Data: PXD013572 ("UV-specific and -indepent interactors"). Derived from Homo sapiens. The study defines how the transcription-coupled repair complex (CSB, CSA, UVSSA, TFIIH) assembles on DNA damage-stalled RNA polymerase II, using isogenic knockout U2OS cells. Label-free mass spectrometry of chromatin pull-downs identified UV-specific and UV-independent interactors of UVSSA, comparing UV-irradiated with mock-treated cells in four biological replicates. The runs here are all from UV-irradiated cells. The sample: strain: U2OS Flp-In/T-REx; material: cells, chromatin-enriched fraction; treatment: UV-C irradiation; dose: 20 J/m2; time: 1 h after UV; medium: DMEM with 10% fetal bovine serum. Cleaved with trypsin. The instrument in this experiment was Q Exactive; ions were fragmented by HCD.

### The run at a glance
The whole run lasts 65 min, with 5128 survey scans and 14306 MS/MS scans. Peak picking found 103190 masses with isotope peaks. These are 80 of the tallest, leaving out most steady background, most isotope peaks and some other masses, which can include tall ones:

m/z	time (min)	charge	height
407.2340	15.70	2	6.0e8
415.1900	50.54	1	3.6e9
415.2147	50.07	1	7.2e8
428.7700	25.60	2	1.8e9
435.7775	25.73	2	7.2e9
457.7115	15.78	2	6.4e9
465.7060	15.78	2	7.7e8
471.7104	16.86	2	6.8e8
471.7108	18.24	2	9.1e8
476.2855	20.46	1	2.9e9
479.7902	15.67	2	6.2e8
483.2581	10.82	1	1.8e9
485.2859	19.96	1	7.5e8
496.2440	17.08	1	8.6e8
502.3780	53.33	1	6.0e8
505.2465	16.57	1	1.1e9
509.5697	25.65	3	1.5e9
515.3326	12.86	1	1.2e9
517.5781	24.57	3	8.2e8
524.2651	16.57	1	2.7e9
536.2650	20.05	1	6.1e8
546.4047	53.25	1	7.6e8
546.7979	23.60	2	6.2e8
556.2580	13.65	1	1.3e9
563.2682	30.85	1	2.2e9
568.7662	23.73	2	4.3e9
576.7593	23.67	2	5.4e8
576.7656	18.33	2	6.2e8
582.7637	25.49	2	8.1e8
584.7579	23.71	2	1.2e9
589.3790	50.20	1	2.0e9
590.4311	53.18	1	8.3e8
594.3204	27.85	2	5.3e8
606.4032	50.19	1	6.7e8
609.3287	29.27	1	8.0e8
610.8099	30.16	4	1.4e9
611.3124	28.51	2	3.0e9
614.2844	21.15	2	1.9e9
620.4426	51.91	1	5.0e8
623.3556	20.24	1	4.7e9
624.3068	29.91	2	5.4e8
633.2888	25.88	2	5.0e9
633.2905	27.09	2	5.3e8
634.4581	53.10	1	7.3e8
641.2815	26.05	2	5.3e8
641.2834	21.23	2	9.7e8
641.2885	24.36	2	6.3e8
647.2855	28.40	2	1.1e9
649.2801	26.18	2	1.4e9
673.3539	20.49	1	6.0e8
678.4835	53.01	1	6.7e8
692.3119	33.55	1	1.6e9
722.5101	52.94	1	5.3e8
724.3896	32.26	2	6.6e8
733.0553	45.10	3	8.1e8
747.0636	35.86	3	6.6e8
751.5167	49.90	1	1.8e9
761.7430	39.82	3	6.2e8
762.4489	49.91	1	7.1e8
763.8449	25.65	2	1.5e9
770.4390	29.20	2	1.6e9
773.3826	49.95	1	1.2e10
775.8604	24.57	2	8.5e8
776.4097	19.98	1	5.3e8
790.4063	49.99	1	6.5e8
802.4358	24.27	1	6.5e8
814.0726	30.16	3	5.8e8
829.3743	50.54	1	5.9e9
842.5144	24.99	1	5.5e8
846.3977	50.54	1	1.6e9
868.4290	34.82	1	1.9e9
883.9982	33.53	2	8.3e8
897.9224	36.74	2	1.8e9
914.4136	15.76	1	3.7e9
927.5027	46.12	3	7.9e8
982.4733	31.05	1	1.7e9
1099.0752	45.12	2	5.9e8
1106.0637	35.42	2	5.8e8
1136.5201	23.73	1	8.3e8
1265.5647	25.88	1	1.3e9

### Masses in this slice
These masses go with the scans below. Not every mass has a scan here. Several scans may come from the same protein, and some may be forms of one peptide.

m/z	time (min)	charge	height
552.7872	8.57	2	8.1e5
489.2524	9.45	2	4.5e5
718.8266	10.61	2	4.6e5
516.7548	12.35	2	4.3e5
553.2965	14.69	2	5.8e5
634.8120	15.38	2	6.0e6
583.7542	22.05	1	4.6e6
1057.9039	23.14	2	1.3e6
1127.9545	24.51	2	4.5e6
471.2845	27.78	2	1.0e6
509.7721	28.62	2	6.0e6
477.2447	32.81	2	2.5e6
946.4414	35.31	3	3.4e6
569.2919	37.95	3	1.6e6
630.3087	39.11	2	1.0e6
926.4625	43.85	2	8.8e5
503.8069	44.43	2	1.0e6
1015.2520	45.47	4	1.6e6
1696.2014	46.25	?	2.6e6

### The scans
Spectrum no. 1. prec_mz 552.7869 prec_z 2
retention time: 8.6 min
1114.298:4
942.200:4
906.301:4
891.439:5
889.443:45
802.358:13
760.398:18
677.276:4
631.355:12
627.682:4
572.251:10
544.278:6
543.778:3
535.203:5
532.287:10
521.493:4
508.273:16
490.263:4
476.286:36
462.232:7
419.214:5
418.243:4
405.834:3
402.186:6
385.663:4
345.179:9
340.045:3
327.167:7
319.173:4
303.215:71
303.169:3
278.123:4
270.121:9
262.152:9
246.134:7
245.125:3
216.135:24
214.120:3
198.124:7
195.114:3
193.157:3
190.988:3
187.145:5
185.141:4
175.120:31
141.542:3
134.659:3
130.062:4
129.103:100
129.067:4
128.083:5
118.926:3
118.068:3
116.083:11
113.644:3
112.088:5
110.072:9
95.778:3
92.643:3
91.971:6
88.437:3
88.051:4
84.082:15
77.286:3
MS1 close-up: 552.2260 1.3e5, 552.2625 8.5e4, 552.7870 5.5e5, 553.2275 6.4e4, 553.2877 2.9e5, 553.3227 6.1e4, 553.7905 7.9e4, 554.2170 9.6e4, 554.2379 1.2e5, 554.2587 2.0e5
Fragment annotation: 303.215 = y(2), 889.443 = y(7), 175.120 = y(1), 216.135 = b(2), 760.398 = y(6), 84.082 = Imm-K-17, 802.358 = b(7), 631.355 = y(5), 532.287 = y(4), 345.179 = b(3), 327.167 = b(3)-18, 198.124 = b(2)-18, 544.278 = p-17^2+, 112.088 = Imm-R-17, 418.243 = y(3), 543.778 = p-18^2+, 214.120 = internal VN
Assignment: SKEEVNDKR, probability 99%

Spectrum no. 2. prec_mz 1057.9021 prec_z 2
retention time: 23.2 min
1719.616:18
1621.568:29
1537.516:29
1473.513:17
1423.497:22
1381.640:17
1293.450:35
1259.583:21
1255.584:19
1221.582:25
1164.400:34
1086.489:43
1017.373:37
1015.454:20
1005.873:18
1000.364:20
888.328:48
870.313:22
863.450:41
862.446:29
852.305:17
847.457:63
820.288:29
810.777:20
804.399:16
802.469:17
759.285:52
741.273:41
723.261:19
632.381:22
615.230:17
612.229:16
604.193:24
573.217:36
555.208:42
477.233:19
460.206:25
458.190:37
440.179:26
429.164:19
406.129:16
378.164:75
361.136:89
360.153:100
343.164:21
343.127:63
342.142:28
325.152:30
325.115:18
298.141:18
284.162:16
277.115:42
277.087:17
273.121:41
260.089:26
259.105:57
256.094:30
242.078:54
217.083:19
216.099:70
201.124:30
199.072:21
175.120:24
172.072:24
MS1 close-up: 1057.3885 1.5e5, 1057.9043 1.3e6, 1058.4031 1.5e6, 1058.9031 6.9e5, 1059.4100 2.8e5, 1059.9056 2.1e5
Fragment annotation: 360.153 = y(4)-18, 361.136 = y(4)-17, 378.164 = y(4), 216.099 = internal TN, 259.105 = y(3)-18, 759.285 = b(8), 888.328 = b(9), 555.208 = b(6)-18, 277.115 = y(3), 273.121 = internal TNG, 741.273 = b(8)-18, 1017.373 = b(10), 458.190 = b(5), 573.217 = b(6), 1293.450 = b(12), 1164.400 = b(11), 201.124 = internal TV, 325.152 = b(4)-18, 1537.516 = b(14), 440.179 = b(5)-18, 260.089 = y(3)-17, 460.206 = y(5)-17, 172.072 = internal NG, 870.313 = b(9)-18, 199.072 = internal TD-18, 343.164 = b(4), 477.233 = y(5), 217.083 = internal TD, 429.164 = internal PTDD, 1719.616 = b(16)-18, 615.230 = internal PTDDGE, 277.087 = internal EM[+15.9949], 1473.513 = b(14)-64, 406.129 = internal EEM[+15.9949], 612.229 = b(7)-18
Assignment: SGPTDDGEEEM[+15.9949]EEDTVTNGS, probability 99%

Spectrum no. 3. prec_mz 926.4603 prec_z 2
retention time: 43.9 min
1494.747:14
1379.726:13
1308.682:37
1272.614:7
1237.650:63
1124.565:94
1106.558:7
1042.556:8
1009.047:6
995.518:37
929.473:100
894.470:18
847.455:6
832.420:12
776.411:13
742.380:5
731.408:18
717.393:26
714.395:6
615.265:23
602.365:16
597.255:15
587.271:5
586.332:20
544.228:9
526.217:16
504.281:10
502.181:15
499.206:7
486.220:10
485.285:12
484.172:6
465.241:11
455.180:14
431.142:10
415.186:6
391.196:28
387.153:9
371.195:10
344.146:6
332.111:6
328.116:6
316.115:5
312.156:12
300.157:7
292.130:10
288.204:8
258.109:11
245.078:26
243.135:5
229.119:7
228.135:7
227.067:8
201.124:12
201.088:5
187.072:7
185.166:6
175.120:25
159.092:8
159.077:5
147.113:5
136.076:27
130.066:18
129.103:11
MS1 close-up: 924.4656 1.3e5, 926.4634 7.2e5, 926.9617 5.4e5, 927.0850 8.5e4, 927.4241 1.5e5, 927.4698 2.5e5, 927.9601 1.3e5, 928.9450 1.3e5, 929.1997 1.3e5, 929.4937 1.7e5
Fragment annotation: 1124.565 = y(9), 1237.650 = y(10), 1308.682 = y(11), 995.518 = y(8), 391.196 = y(3), 136.076 = Imm-Y, 245.078 = b(2), 175.120 = y(1), 615.265 = b(6), 894.470 = y(7), 731.408 = y(6), 526.217 = b(5)-18, 597.255 = b(6)-18, 1494.747 = y(13), 455.180 = b(4)-18, 1379.726 = y(12), 201.124 = internal LS, 258.109 = internal DAA, 504.281 = y(4), 371.195 = internal IDAA, 544.228 = b(5), 227.067 = b(2)-18, 300.157 = internal IDA, 1106.558 = y(9)-18, 228.135 = internal NL, 187.072 = internal DA, 229.119 = internal DI, 344.146 = internal DID, 415.186 = internal DIDA, 587.271 = a(6), 159.077 = internal DA-28, 243.135 = internal IE
Assignment: EDIDAAIETYNLLSER, probability 99%

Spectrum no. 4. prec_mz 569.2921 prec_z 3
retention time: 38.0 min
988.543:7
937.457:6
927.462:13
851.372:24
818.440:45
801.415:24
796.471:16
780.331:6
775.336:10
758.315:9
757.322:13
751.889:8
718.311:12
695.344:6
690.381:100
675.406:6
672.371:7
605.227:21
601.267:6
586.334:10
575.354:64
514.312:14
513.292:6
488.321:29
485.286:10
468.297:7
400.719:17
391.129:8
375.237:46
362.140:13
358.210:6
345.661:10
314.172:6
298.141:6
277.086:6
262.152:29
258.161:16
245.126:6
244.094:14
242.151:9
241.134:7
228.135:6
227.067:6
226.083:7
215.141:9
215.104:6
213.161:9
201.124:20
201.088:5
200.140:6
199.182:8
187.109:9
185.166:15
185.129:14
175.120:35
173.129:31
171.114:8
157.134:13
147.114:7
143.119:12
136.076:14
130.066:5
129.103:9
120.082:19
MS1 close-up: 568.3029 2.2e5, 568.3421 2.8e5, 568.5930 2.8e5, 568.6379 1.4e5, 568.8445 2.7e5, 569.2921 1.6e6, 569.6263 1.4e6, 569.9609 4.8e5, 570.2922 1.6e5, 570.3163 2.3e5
Fragment annotation: 690.381 = y(6), 575.354 = y(5), 375.237 = y(3), 818.440 = y(7), 175.120 = y(1), 173.129 = internal SL-28, 262.152 = y(2), 488.321 = y(4), 801.415 = y(7)-17, 605.227 = b(5), 201.124 = internal SL, 400.719 = y(7)-18^2+, 244.094 = internal EN, 362.140 = b(3), 757.322 = b(7)-18, 143.119 = internal IG-28, 718.311 = b(6), 775.336 = b(7), 242.151 = internal LQ, 187.109 = a(2), 391.129 = internal M[+15.9949]EN, 171.114 = internal IG, 226.083 = internal EN-18, 672.371 = y(6)-18, 988.543 = y(9), 245.126 = y(2)-17, 228.135 = internal NI, 277.086 = internal M[+15.9949]E, 358.210 = y(3)-17, 200.140 = internal NI-28, 298.141 = b(3)-64, 215.104 = b(2)
Assignment: TP[+15.9949]M[+15.9949]ENIGLQDSLLSR, probability 75%; something else, probability 25%

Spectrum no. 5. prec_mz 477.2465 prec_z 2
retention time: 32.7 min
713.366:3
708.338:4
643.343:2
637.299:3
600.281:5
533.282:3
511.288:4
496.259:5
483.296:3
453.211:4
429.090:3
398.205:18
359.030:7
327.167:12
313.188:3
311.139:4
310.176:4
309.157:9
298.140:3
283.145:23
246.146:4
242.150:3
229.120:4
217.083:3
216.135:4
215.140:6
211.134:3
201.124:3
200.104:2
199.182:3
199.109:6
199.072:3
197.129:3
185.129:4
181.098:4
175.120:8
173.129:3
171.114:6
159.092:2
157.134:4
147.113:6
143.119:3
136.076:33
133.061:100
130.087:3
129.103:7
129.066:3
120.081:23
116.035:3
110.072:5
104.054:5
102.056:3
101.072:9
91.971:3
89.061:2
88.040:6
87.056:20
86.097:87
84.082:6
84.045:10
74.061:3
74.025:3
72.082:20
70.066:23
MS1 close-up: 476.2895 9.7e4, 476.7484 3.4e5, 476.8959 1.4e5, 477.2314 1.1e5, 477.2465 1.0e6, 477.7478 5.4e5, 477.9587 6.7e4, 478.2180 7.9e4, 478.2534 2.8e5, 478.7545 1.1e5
Fragment annotation: nothing assigned
Assignment: no peptide assigned

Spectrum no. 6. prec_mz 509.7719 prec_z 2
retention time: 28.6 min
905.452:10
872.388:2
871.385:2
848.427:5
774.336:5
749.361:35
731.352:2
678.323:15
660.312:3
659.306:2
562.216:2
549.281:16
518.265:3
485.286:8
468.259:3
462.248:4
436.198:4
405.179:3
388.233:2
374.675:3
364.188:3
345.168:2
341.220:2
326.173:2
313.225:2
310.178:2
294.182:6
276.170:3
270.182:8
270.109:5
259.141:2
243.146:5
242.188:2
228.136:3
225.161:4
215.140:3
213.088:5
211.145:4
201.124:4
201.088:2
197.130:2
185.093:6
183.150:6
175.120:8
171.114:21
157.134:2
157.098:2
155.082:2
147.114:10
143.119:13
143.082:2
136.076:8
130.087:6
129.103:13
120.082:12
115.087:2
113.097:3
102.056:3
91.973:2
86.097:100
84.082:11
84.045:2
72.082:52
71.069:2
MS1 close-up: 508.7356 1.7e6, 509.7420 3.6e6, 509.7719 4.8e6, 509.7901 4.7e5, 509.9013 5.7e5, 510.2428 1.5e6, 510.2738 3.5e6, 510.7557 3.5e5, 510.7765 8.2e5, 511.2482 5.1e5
Fragment annotation: 86.097 = Imm-L/I, 72.082 = Imm-V, 749.361 = y(6), 171.114 = b(2), 549.281 = y(4), 678.323 = y(5), 129.103 = internal GV-28, 143.119 = a(2), 905.452 = y(8), 270.182 = b(3), 175.120 = y(1), 848.427 = y(7), 462.248 = y(3), 228.136 = internal GVA, 660.312 = y(5)-18, 276.170 = y(2), 102.056 = Imm-E, 201.088 = internal AE, 157.098 = internal GV, 84.045 = Imm-E-18, 341.220 = b(4), 313.225 = a(4), 731.352 = y(6)-18, 242.188 = a(3), 259.141 = y(2)-17
Assignment: LGVAESWTR, probability 99%

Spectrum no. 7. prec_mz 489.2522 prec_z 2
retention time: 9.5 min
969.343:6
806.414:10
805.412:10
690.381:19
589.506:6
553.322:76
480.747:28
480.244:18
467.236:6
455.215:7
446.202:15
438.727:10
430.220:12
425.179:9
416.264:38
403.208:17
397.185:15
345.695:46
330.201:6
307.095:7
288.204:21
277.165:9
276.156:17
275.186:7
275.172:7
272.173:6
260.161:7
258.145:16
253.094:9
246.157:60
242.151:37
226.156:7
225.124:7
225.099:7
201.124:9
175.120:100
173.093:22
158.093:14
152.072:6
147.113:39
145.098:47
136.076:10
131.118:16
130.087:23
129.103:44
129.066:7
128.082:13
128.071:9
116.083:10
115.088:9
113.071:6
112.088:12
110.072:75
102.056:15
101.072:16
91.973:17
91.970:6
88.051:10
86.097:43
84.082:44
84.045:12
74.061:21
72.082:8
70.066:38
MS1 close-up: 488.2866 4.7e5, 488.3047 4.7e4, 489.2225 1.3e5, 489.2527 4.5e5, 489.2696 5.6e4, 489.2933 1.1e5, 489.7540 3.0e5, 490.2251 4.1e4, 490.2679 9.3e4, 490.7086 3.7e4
Fragment annotation: 175.120 = y(1), 553.322 = y(4), 110.072 = Imm-H, 145.098 = a(2), 345.695 = y(5)^2+, 86.097 = Imm-L/I, 416.264 = y(3), 242.151 = internal QL, 173.093 = b(2), 288.204 = y(2), 74.061 = a(1), 690.381 = y(5), 480.244 = p-18^2+, 403.208 = y(6)^2+, 101.072 = Imm-Q, 397.185 = a(4), 158.093 = y(1)-17, 84.045 = Imm-Q-17, 112.088 = Imm-R-17, 805.412 = y(6), 438.727 = y(7)^2+, 425.179 = b(4), 253.094 = internal DH, 277.165 = y(4)^2+, 225.099 = internal DH-28
Assignment: TADHHQLR, probability 99%

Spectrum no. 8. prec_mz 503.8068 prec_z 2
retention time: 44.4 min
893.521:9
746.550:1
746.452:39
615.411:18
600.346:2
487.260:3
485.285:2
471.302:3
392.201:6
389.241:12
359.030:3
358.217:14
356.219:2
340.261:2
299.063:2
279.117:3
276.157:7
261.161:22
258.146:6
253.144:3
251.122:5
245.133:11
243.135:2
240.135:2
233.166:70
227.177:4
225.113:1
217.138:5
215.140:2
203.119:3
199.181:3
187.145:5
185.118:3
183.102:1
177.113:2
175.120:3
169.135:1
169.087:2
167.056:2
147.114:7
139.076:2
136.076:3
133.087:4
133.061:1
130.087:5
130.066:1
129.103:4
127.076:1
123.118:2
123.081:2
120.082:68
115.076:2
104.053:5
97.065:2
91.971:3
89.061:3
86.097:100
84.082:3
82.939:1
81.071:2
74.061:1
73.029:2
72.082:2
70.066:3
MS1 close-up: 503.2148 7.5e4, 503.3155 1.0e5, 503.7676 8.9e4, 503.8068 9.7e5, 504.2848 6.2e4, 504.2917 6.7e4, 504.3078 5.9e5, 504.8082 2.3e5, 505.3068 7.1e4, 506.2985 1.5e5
Fragment annotation: 86.097 = Imm-L/I, 233.166 = a(2), 120.082 = Imm-F, 746.452 = y(6), 261.161 = b(2), 615.411 = y(5), 358.217 = internal MLL, 389.241 = y(3), 245.133 = internal ML, 893.521 = y(7), 276.157 = y(2), 147.114 = y(1), 258.146 = y(2)-18, 392.201 = b(3), 104.053 = Imm-M, 251.122 = internal FM-28, 217.138 = internal ML-28, 130.087 = y(1)-17, 227.177 = internal LL, 129.103 = y(1)-18, 279.117 = internal FM, 471.302 = internal MLLL, 199.181 = internal LL-28, 84.082 = Imm-K-17, 215.140 = internal LE-28, 243.135 = internal LE, 340.261 = internal LLL, 356.219 = internal LLE
Assignment: LFMLLLEK, probability 99%

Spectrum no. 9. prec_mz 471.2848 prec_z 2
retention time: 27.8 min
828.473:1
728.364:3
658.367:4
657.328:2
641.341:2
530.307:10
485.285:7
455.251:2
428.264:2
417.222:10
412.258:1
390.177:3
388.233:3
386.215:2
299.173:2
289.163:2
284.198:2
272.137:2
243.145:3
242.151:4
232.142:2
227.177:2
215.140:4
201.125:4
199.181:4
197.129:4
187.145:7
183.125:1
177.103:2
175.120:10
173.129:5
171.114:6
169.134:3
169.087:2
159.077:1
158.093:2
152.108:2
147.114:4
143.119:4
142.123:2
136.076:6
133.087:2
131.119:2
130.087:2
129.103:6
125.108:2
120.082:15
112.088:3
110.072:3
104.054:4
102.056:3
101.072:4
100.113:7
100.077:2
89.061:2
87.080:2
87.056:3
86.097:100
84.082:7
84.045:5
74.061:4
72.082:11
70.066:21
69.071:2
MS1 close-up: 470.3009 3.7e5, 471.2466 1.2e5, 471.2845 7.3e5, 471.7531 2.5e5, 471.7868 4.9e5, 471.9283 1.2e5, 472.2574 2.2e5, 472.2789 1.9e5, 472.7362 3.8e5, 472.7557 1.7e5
Fragment annotation: 86.097 = Imm-L/I, 417.222 = y(4), 530.307 = y(5), 175.120 = y(1), 171.114 = b(2), 84.045 = Imm-Q-17, 101.072 = Imm-Q, 658.367 = y(6), 143.119 = a(2), 242.151 = internal LQ, 112.088 = Imm-R-17, 299.173 = internal GLQ, 232.142 = y(2), 158.093 = y(1)-17, 641.341 = y(6)-17, 284.198 = b(3), 412.258 = b(4), 828.473 = y(8)
Assignment: LGLQLGQGR, probability 98%

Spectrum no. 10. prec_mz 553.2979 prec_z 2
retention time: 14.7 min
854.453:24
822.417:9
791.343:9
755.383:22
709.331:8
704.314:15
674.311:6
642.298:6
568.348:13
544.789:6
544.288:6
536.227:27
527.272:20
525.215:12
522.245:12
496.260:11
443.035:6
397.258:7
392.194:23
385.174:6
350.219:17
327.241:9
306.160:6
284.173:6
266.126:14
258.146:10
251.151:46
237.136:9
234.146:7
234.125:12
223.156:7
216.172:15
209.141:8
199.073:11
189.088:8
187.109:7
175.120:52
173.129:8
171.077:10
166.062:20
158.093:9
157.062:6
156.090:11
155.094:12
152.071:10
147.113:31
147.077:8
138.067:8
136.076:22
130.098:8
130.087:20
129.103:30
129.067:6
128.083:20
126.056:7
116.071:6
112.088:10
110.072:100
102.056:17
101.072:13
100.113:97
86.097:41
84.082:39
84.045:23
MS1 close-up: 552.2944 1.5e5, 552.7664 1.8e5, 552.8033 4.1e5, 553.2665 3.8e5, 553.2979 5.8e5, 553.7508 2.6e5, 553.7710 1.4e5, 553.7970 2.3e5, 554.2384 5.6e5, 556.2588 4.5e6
Fragment annotation: 110.072 = Imm-H, 86.097 = Imm-L/I, 84.082 = Imm-K-17, 147.113 = y(1), 129.103 = y(1)-18, 84.045 = Imm-Q-17, 130.087 = y(1)-17, 266.126 = b(2), 101.072 = Imm-Q, 822.417 = b(7), 709.331 = b(6), 397.258 = y(3), 284.173 = y(2), 544.789 = p-18^2+ M+1, 544.288 = p-18^2+
Assignment: HQQLSDLHK, probability 95%

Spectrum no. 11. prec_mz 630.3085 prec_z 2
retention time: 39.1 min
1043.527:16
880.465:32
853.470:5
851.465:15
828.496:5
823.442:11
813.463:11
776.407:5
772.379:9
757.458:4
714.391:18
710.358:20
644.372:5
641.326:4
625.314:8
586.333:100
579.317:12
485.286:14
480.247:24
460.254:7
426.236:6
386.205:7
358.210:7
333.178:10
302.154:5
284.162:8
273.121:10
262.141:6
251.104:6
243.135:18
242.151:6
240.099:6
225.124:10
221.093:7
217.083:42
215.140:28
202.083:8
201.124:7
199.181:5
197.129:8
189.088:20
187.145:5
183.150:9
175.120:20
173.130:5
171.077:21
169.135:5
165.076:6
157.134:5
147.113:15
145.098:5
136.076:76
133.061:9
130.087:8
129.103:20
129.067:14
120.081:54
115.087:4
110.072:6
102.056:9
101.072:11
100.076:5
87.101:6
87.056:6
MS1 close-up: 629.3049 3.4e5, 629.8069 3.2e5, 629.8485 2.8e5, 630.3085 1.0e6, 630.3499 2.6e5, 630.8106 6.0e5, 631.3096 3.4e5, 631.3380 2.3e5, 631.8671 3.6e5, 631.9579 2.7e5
Fragment annotation: 136.076 = Imm-Y, 120.081 = Imm-F, 217.083 = b(2), 880.465 = y(8), 480.247 = y(4), 189.088 = a(2), 129.103 = y(1)-18, 710.358 = y(6), 1043.527 = y(9), 147.113 = y(1), 579.317 = y(5), 823.442 = y(7), 333.178 = y(3), 130.087 = y(1)-17, 262.141 = y(2), 302.154 = internal GLM
Assignment: TDYGLMVFADK, probability 99%

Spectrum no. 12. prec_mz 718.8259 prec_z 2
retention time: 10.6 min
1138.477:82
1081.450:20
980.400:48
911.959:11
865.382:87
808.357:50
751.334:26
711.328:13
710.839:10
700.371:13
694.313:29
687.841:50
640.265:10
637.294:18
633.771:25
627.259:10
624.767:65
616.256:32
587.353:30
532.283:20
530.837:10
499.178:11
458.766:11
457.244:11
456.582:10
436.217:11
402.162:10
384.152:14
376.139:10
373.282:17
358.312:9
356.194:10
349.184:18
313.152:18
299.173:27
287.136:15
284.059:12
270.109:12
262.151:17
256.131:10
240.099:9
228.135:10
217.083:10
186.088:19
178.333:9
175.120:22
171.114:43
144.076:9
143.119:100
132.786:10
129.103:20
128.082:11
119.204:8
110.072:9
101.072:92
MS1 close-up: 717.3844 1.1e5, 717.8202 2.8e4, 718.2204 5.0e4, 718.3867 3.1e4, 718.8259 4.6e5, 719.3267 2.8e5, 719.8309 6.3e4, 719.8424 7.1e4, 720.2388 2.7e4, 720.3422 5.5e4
Fragment annotation: 143.119 = a(2), 101.072 = Imm-Q, 865.382 = y(10), 1138.477 = y(13), 624.767 = y(14)-18^2+, 808.357 = y(9), 980.400 = y(11), 171.114 = b(2), 694.313 = y(7), 299.173 = b(3), 751.334 = y(8), 633.771 = y(14)^2+, 175.120 = y(1), 1081.450 = y(12), 186.088 = internal QG, 637.294 = y(6), 349.184 = y(3), 262.151 = y(2), 287.136 = internal QGT, 457.244 = b(5), 436.217 = y(4), 402.162 = internal QGTD, 228.135 = internal VQ, 356.194 = b(4), 217.083 = internal TD
Assignment: AVQGTDGGGGSNSSSR, probability 99%

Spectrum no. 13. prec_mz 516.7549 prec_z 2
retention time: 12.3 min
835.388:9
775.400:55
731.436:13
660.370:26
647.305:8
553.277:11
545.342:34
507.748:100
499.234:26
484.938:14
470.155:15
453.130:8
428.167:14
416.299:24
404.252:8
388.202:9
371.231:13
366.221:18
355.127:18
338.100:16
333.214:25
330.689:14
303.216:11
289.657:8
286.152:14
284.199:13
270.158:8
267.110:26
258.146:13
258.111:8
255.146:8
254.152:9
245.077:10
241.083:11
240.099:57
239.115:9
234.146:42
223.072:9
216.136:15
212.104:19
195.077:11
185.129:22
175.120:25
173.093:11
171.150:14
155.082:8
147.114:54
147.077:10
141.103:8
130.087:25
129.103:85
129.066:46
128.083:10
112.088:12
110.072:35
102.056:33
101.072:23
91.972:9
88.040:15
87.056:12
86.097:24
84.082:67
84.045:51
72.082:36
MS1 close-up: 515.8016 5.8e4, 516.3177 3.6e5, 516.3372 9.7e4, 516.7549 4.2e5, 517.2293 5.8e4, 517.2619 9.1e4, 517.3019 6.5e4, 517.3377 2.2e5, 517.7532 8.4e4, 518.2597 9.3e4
Fragment annotation: 507.748 = p-18^2+, 129.103 = y(1)-18, 84.082 = Imm-K-17, 240.099 = b(2)-18, 775.400 = y(6), 147.114 = y(1), 84.045 = Imm-E-18, 545.342 = y(4), 102.056 = a(1), 660.370 = y(5), 130.087 = y(1)-17, 416.299 = y(3), 86.097 = Imm-L/I, 101.072 = Imm-Q, 355.127 = b(3)-18, 470.155 = b(4)-18, 88.040 = Imm-D, 330.689 = y(5)^2+, 112.088 = Imm-R-17, 241.083 = b(2)-17, 303.216 = y(2), 388.202 = y(6)^2+, 258.111 = b(2)
Assignment: EQDDELRK, probability 99%

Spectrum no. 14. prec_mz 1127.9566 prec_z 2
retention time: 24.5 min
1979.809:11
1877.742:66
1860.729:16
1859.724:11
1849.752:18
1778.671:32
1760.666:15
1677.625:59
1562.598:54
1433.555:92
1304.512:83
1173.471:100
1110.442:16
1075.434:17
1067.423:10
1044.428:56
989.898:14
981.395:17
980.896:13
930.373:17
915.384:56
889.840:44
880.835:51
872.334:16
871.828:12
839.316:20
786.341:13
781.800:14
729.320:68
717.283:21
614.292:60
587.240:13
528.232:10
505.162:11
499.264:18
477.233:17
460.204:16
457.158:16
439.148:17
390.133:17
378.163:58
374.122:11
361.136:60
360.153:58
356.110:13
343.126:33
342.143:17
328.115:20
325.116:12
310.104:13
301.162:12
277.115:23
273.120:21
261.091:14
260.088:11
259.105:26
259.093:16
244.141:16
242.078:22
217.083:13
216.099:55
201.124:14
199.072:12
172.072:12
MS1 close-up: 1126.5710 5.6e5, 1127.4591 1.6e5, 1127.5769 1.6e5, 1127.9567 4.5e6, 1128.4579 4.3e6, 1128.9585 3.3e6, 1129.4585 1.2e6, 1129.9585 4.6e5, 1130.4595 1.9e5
Relative to scan 2, this peptide measures about 140.11 Da heavier. The peaks in common include scan 2's y(3), y(4) and y(5). Moved by the same mass: scan 2's b(11) to 1304.512 (b(12) here), b(12) to 1433.555 (b(13) here), b(14) to 1677.625 (b(15) here).
Fragment annotation: 1173.471 = b(11), 1433.555 = b(13), 1304.512 = b(12), 729.320 = b(7), 1877.742 = b(17), 614.292 = b(6), 361.136 = y(4)-17, 1677.625 = b(15), 378.163 = y(4), 360.153 = y(4)-18, 915.384 = b(9), 1044.428 = b(10), 216.099 = internal TN, 1562.598 = b(14), 880.835 = b(16)-18^2+, 889.840 = b(16)^2+, 1778.671 = b(16), 259.105 = y(3)-18, 277.115 = y(3), 273.120 = internal TNG, 717.283 = b(13)^2+, 839.316 = b(15)^2+, 1849.752 = a(17), 499.264 = b(5), 390.133 = internal EEM, 1075.434 = b(20)^2+, 930.373 = b(17)-18^2+, 477.233 = y(5), 981.395 = b(18)-18^2+ M+1, 1860.729 = b(17)-17, 460.204 = y(5)-17, 244.141 = b(2), 259.093 = internal EE, 1760.666 = b(16)-18, 201.124 = internal TV, 261.091 = internal EM, 989.898 = b(18)^2+, 781.800 = b(14)^2+, 786.341 = b(8), 356.110 = internal EED-18, 217.083 = internal TD, 587.240 = b(11)^2+, 980.896 = b(18)-18^2+, 172.072 = internal NG, 199.072 = internal TD-18, 301.162 = b(3), 505.162 = internal MEED, 1859.724 = b(17)-18, 260.088 = y(3)-17, 374.122 = internal EED
Assignment: RSGPTDDGEEEMEEDTVTNGS, probability 99%

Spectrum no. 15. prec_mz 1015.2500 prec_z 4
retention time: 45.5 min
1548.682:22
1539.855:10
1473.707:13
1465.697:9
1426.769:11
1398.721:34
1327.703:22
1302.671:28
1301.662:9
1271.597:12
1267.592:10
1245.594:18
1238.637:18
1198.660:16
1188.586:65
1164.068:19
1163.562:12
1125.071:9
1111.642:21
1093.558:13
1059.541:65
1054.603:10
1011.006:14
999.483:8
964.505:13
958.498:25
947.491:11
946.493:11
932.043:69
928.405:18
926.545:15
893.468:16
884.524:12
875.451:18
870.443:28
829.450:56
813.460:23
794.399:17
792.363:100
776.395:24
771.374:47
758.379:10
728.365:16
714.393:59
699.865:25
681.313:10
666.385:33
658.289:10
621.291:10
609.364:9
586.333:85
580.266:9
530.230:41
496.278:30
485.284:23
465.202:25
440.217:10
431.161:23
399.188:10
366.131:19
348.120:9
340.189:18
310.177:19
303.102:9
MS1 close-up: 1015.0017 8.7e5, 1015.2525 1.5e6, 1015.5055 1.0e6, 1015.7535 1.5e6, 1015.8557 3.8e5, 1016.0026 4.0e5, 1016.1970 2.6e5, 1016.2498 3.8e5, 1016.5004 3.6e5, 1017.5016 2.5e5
Fragment annotation: 1059.541 = y(9), 1188.586 = y(10), 829.450 = y(7), 1398.721 = y(12), 666.385 = y(6), 496.278 = y(4), 1302.671 = y(11) M+1, 958.498 = y(8), 699.865 = y(12)^2+, 366.131 = b(3), 310.177 = y(2), 1164.068 = y(20)^2+ M+1, 340.189 = internal PLE, 875.451 = b(8)-18, 794.399 = b(7), 893.468 = b(8), 1473.707 = y(26)^2+, 1093.558 = b(10)-18, 964.505 = b(9), 1163.562 = y(20)^2+, 947.491 = b(9)-18 M+1, 946.493 = b(9)-18, 621.291 = internal PSSSVY, 681.313 = b(6), 348.120 = b(3)-18, 580.266 = b(5), 1301.662 = y(11), 609.364 = y(5)
Assignment: YSDLTTLVAFPSSSVYPTKDEENNPLETEYGLSVYK via the M+1 peak, probability 60%; YSDLTTLVAFPSSSVYPTKDEENN[+0.9840]PLETEYGLSVYK, probability 15%; YSDLTTLVAFPSSSVYPTKDEEN[+0.9840]NPLETEYGLSVYK, probability 15%; something else, probability 10%

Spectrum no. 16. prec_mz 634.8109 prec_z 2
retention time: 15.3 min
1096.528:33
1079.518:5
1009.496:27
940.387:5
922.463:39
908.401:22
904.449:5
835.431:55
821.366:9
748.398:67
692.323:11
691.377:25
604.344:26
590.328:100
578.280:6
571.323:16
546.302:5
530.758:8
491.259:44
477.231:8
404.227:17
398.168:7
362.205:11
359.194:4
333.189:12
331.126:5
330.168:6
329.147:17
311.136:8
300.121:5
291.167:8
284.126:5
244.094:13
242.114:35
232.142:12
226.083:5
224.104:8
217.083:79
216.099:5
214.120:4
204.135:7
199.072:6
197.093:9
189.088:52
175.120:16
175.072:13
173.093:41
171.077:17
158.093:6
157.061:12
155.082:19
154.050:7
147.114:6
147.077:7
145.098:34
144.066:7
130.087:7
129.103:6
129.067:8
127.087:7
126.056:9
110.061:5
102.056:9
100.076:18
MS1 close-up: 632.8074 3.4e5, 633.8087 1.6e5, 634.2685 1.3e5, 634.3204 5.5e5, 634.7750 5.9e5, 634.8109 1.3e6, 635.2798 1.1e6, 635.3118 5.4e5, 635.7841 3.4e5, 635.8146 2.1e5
Fragment annotation: 748.398 = y(8), 835.431 = y(9), 189.088 = internal TS, 491.259 = y(5), 173.093 = b(2), 922.463 = y(10), 242.114 = b(3)-18, 145.098 = a(2), 1096.528 = y(12), 1009.496 = y(11), 604.344 = y(6), 691.377 = y(7), 155.082 = b(2)-18, 329.147 = b(4)-18, 171.077 = internal TS-18, 404.227 = y(4), 175.120 = y(1), 175.072 = internal SS, 157.061 = internal SS-18, 232.142 = y(2), 333.189 = y(3), 147.077 = internal SS-28, 158.093 = y(1)-17, 904.449 = y(10)-18, 359.194 = internal SLSA
Assignment: ATSSSSGSLSATGR, probability 99%

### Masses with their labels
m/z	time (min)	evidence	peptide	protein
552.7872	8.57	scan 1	SKEEVNDKR	BMI1
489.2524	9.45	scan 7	TADHHQLR	PKP3
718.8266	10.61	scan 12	AVQGTDGGGGSNSSSR	OSBPL10
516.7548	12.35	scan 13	EQDDELRK	PKP3
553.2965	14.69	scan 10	HQQLSDLHK	RBM6 (or a close relative)
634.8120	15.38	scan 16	ATSSSSGSLSATGR	LMNB2
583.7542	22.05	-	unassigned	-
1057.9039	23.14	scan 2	SGPTDDGEEEM[+15.9949]EEDTVTNGS	SNRPA1
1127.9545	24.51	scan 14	RSGPTDDGEEEMEEDTVTNGS	SNRPA1
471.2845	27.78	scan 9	LGLQLGQGR	HELZ2
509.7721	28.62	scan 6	LGVAESWTR	PTRH1
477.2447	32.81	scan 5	unassigned	-
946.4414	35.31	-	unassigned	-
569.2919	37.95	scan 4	TP[+15.9949]M[+15.9949]ENIGLQDSLLSR (uncertain)	MCM3, if the peptide is right
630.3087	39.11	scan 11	TDYGLMVFADK	ERCC2
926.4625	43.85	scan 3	EDIDAAIETYNLLSER	RRM1
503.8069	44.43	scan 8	LFMLLLEK	DDB1
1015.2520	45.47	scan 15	YSDLTTLVAFPSSSVYPTKDEENNPLETEYGLSVYK via the M+1 peak (modification uncertain)	MCM3
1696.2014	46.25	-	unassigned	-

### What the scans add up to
- Scans 2 and 14: 2 peptides of U2 small nuclear ribonucleoprotein A' (SNRPA1, P09661). These scans cover residues 235-255 of its 255 residues.
- Scans 7 and 13: 2 peptides of Plakophilin-3 (PKP3, Q9Y446). These scans cover residues 414-421 and 666-673 of its 797 residues.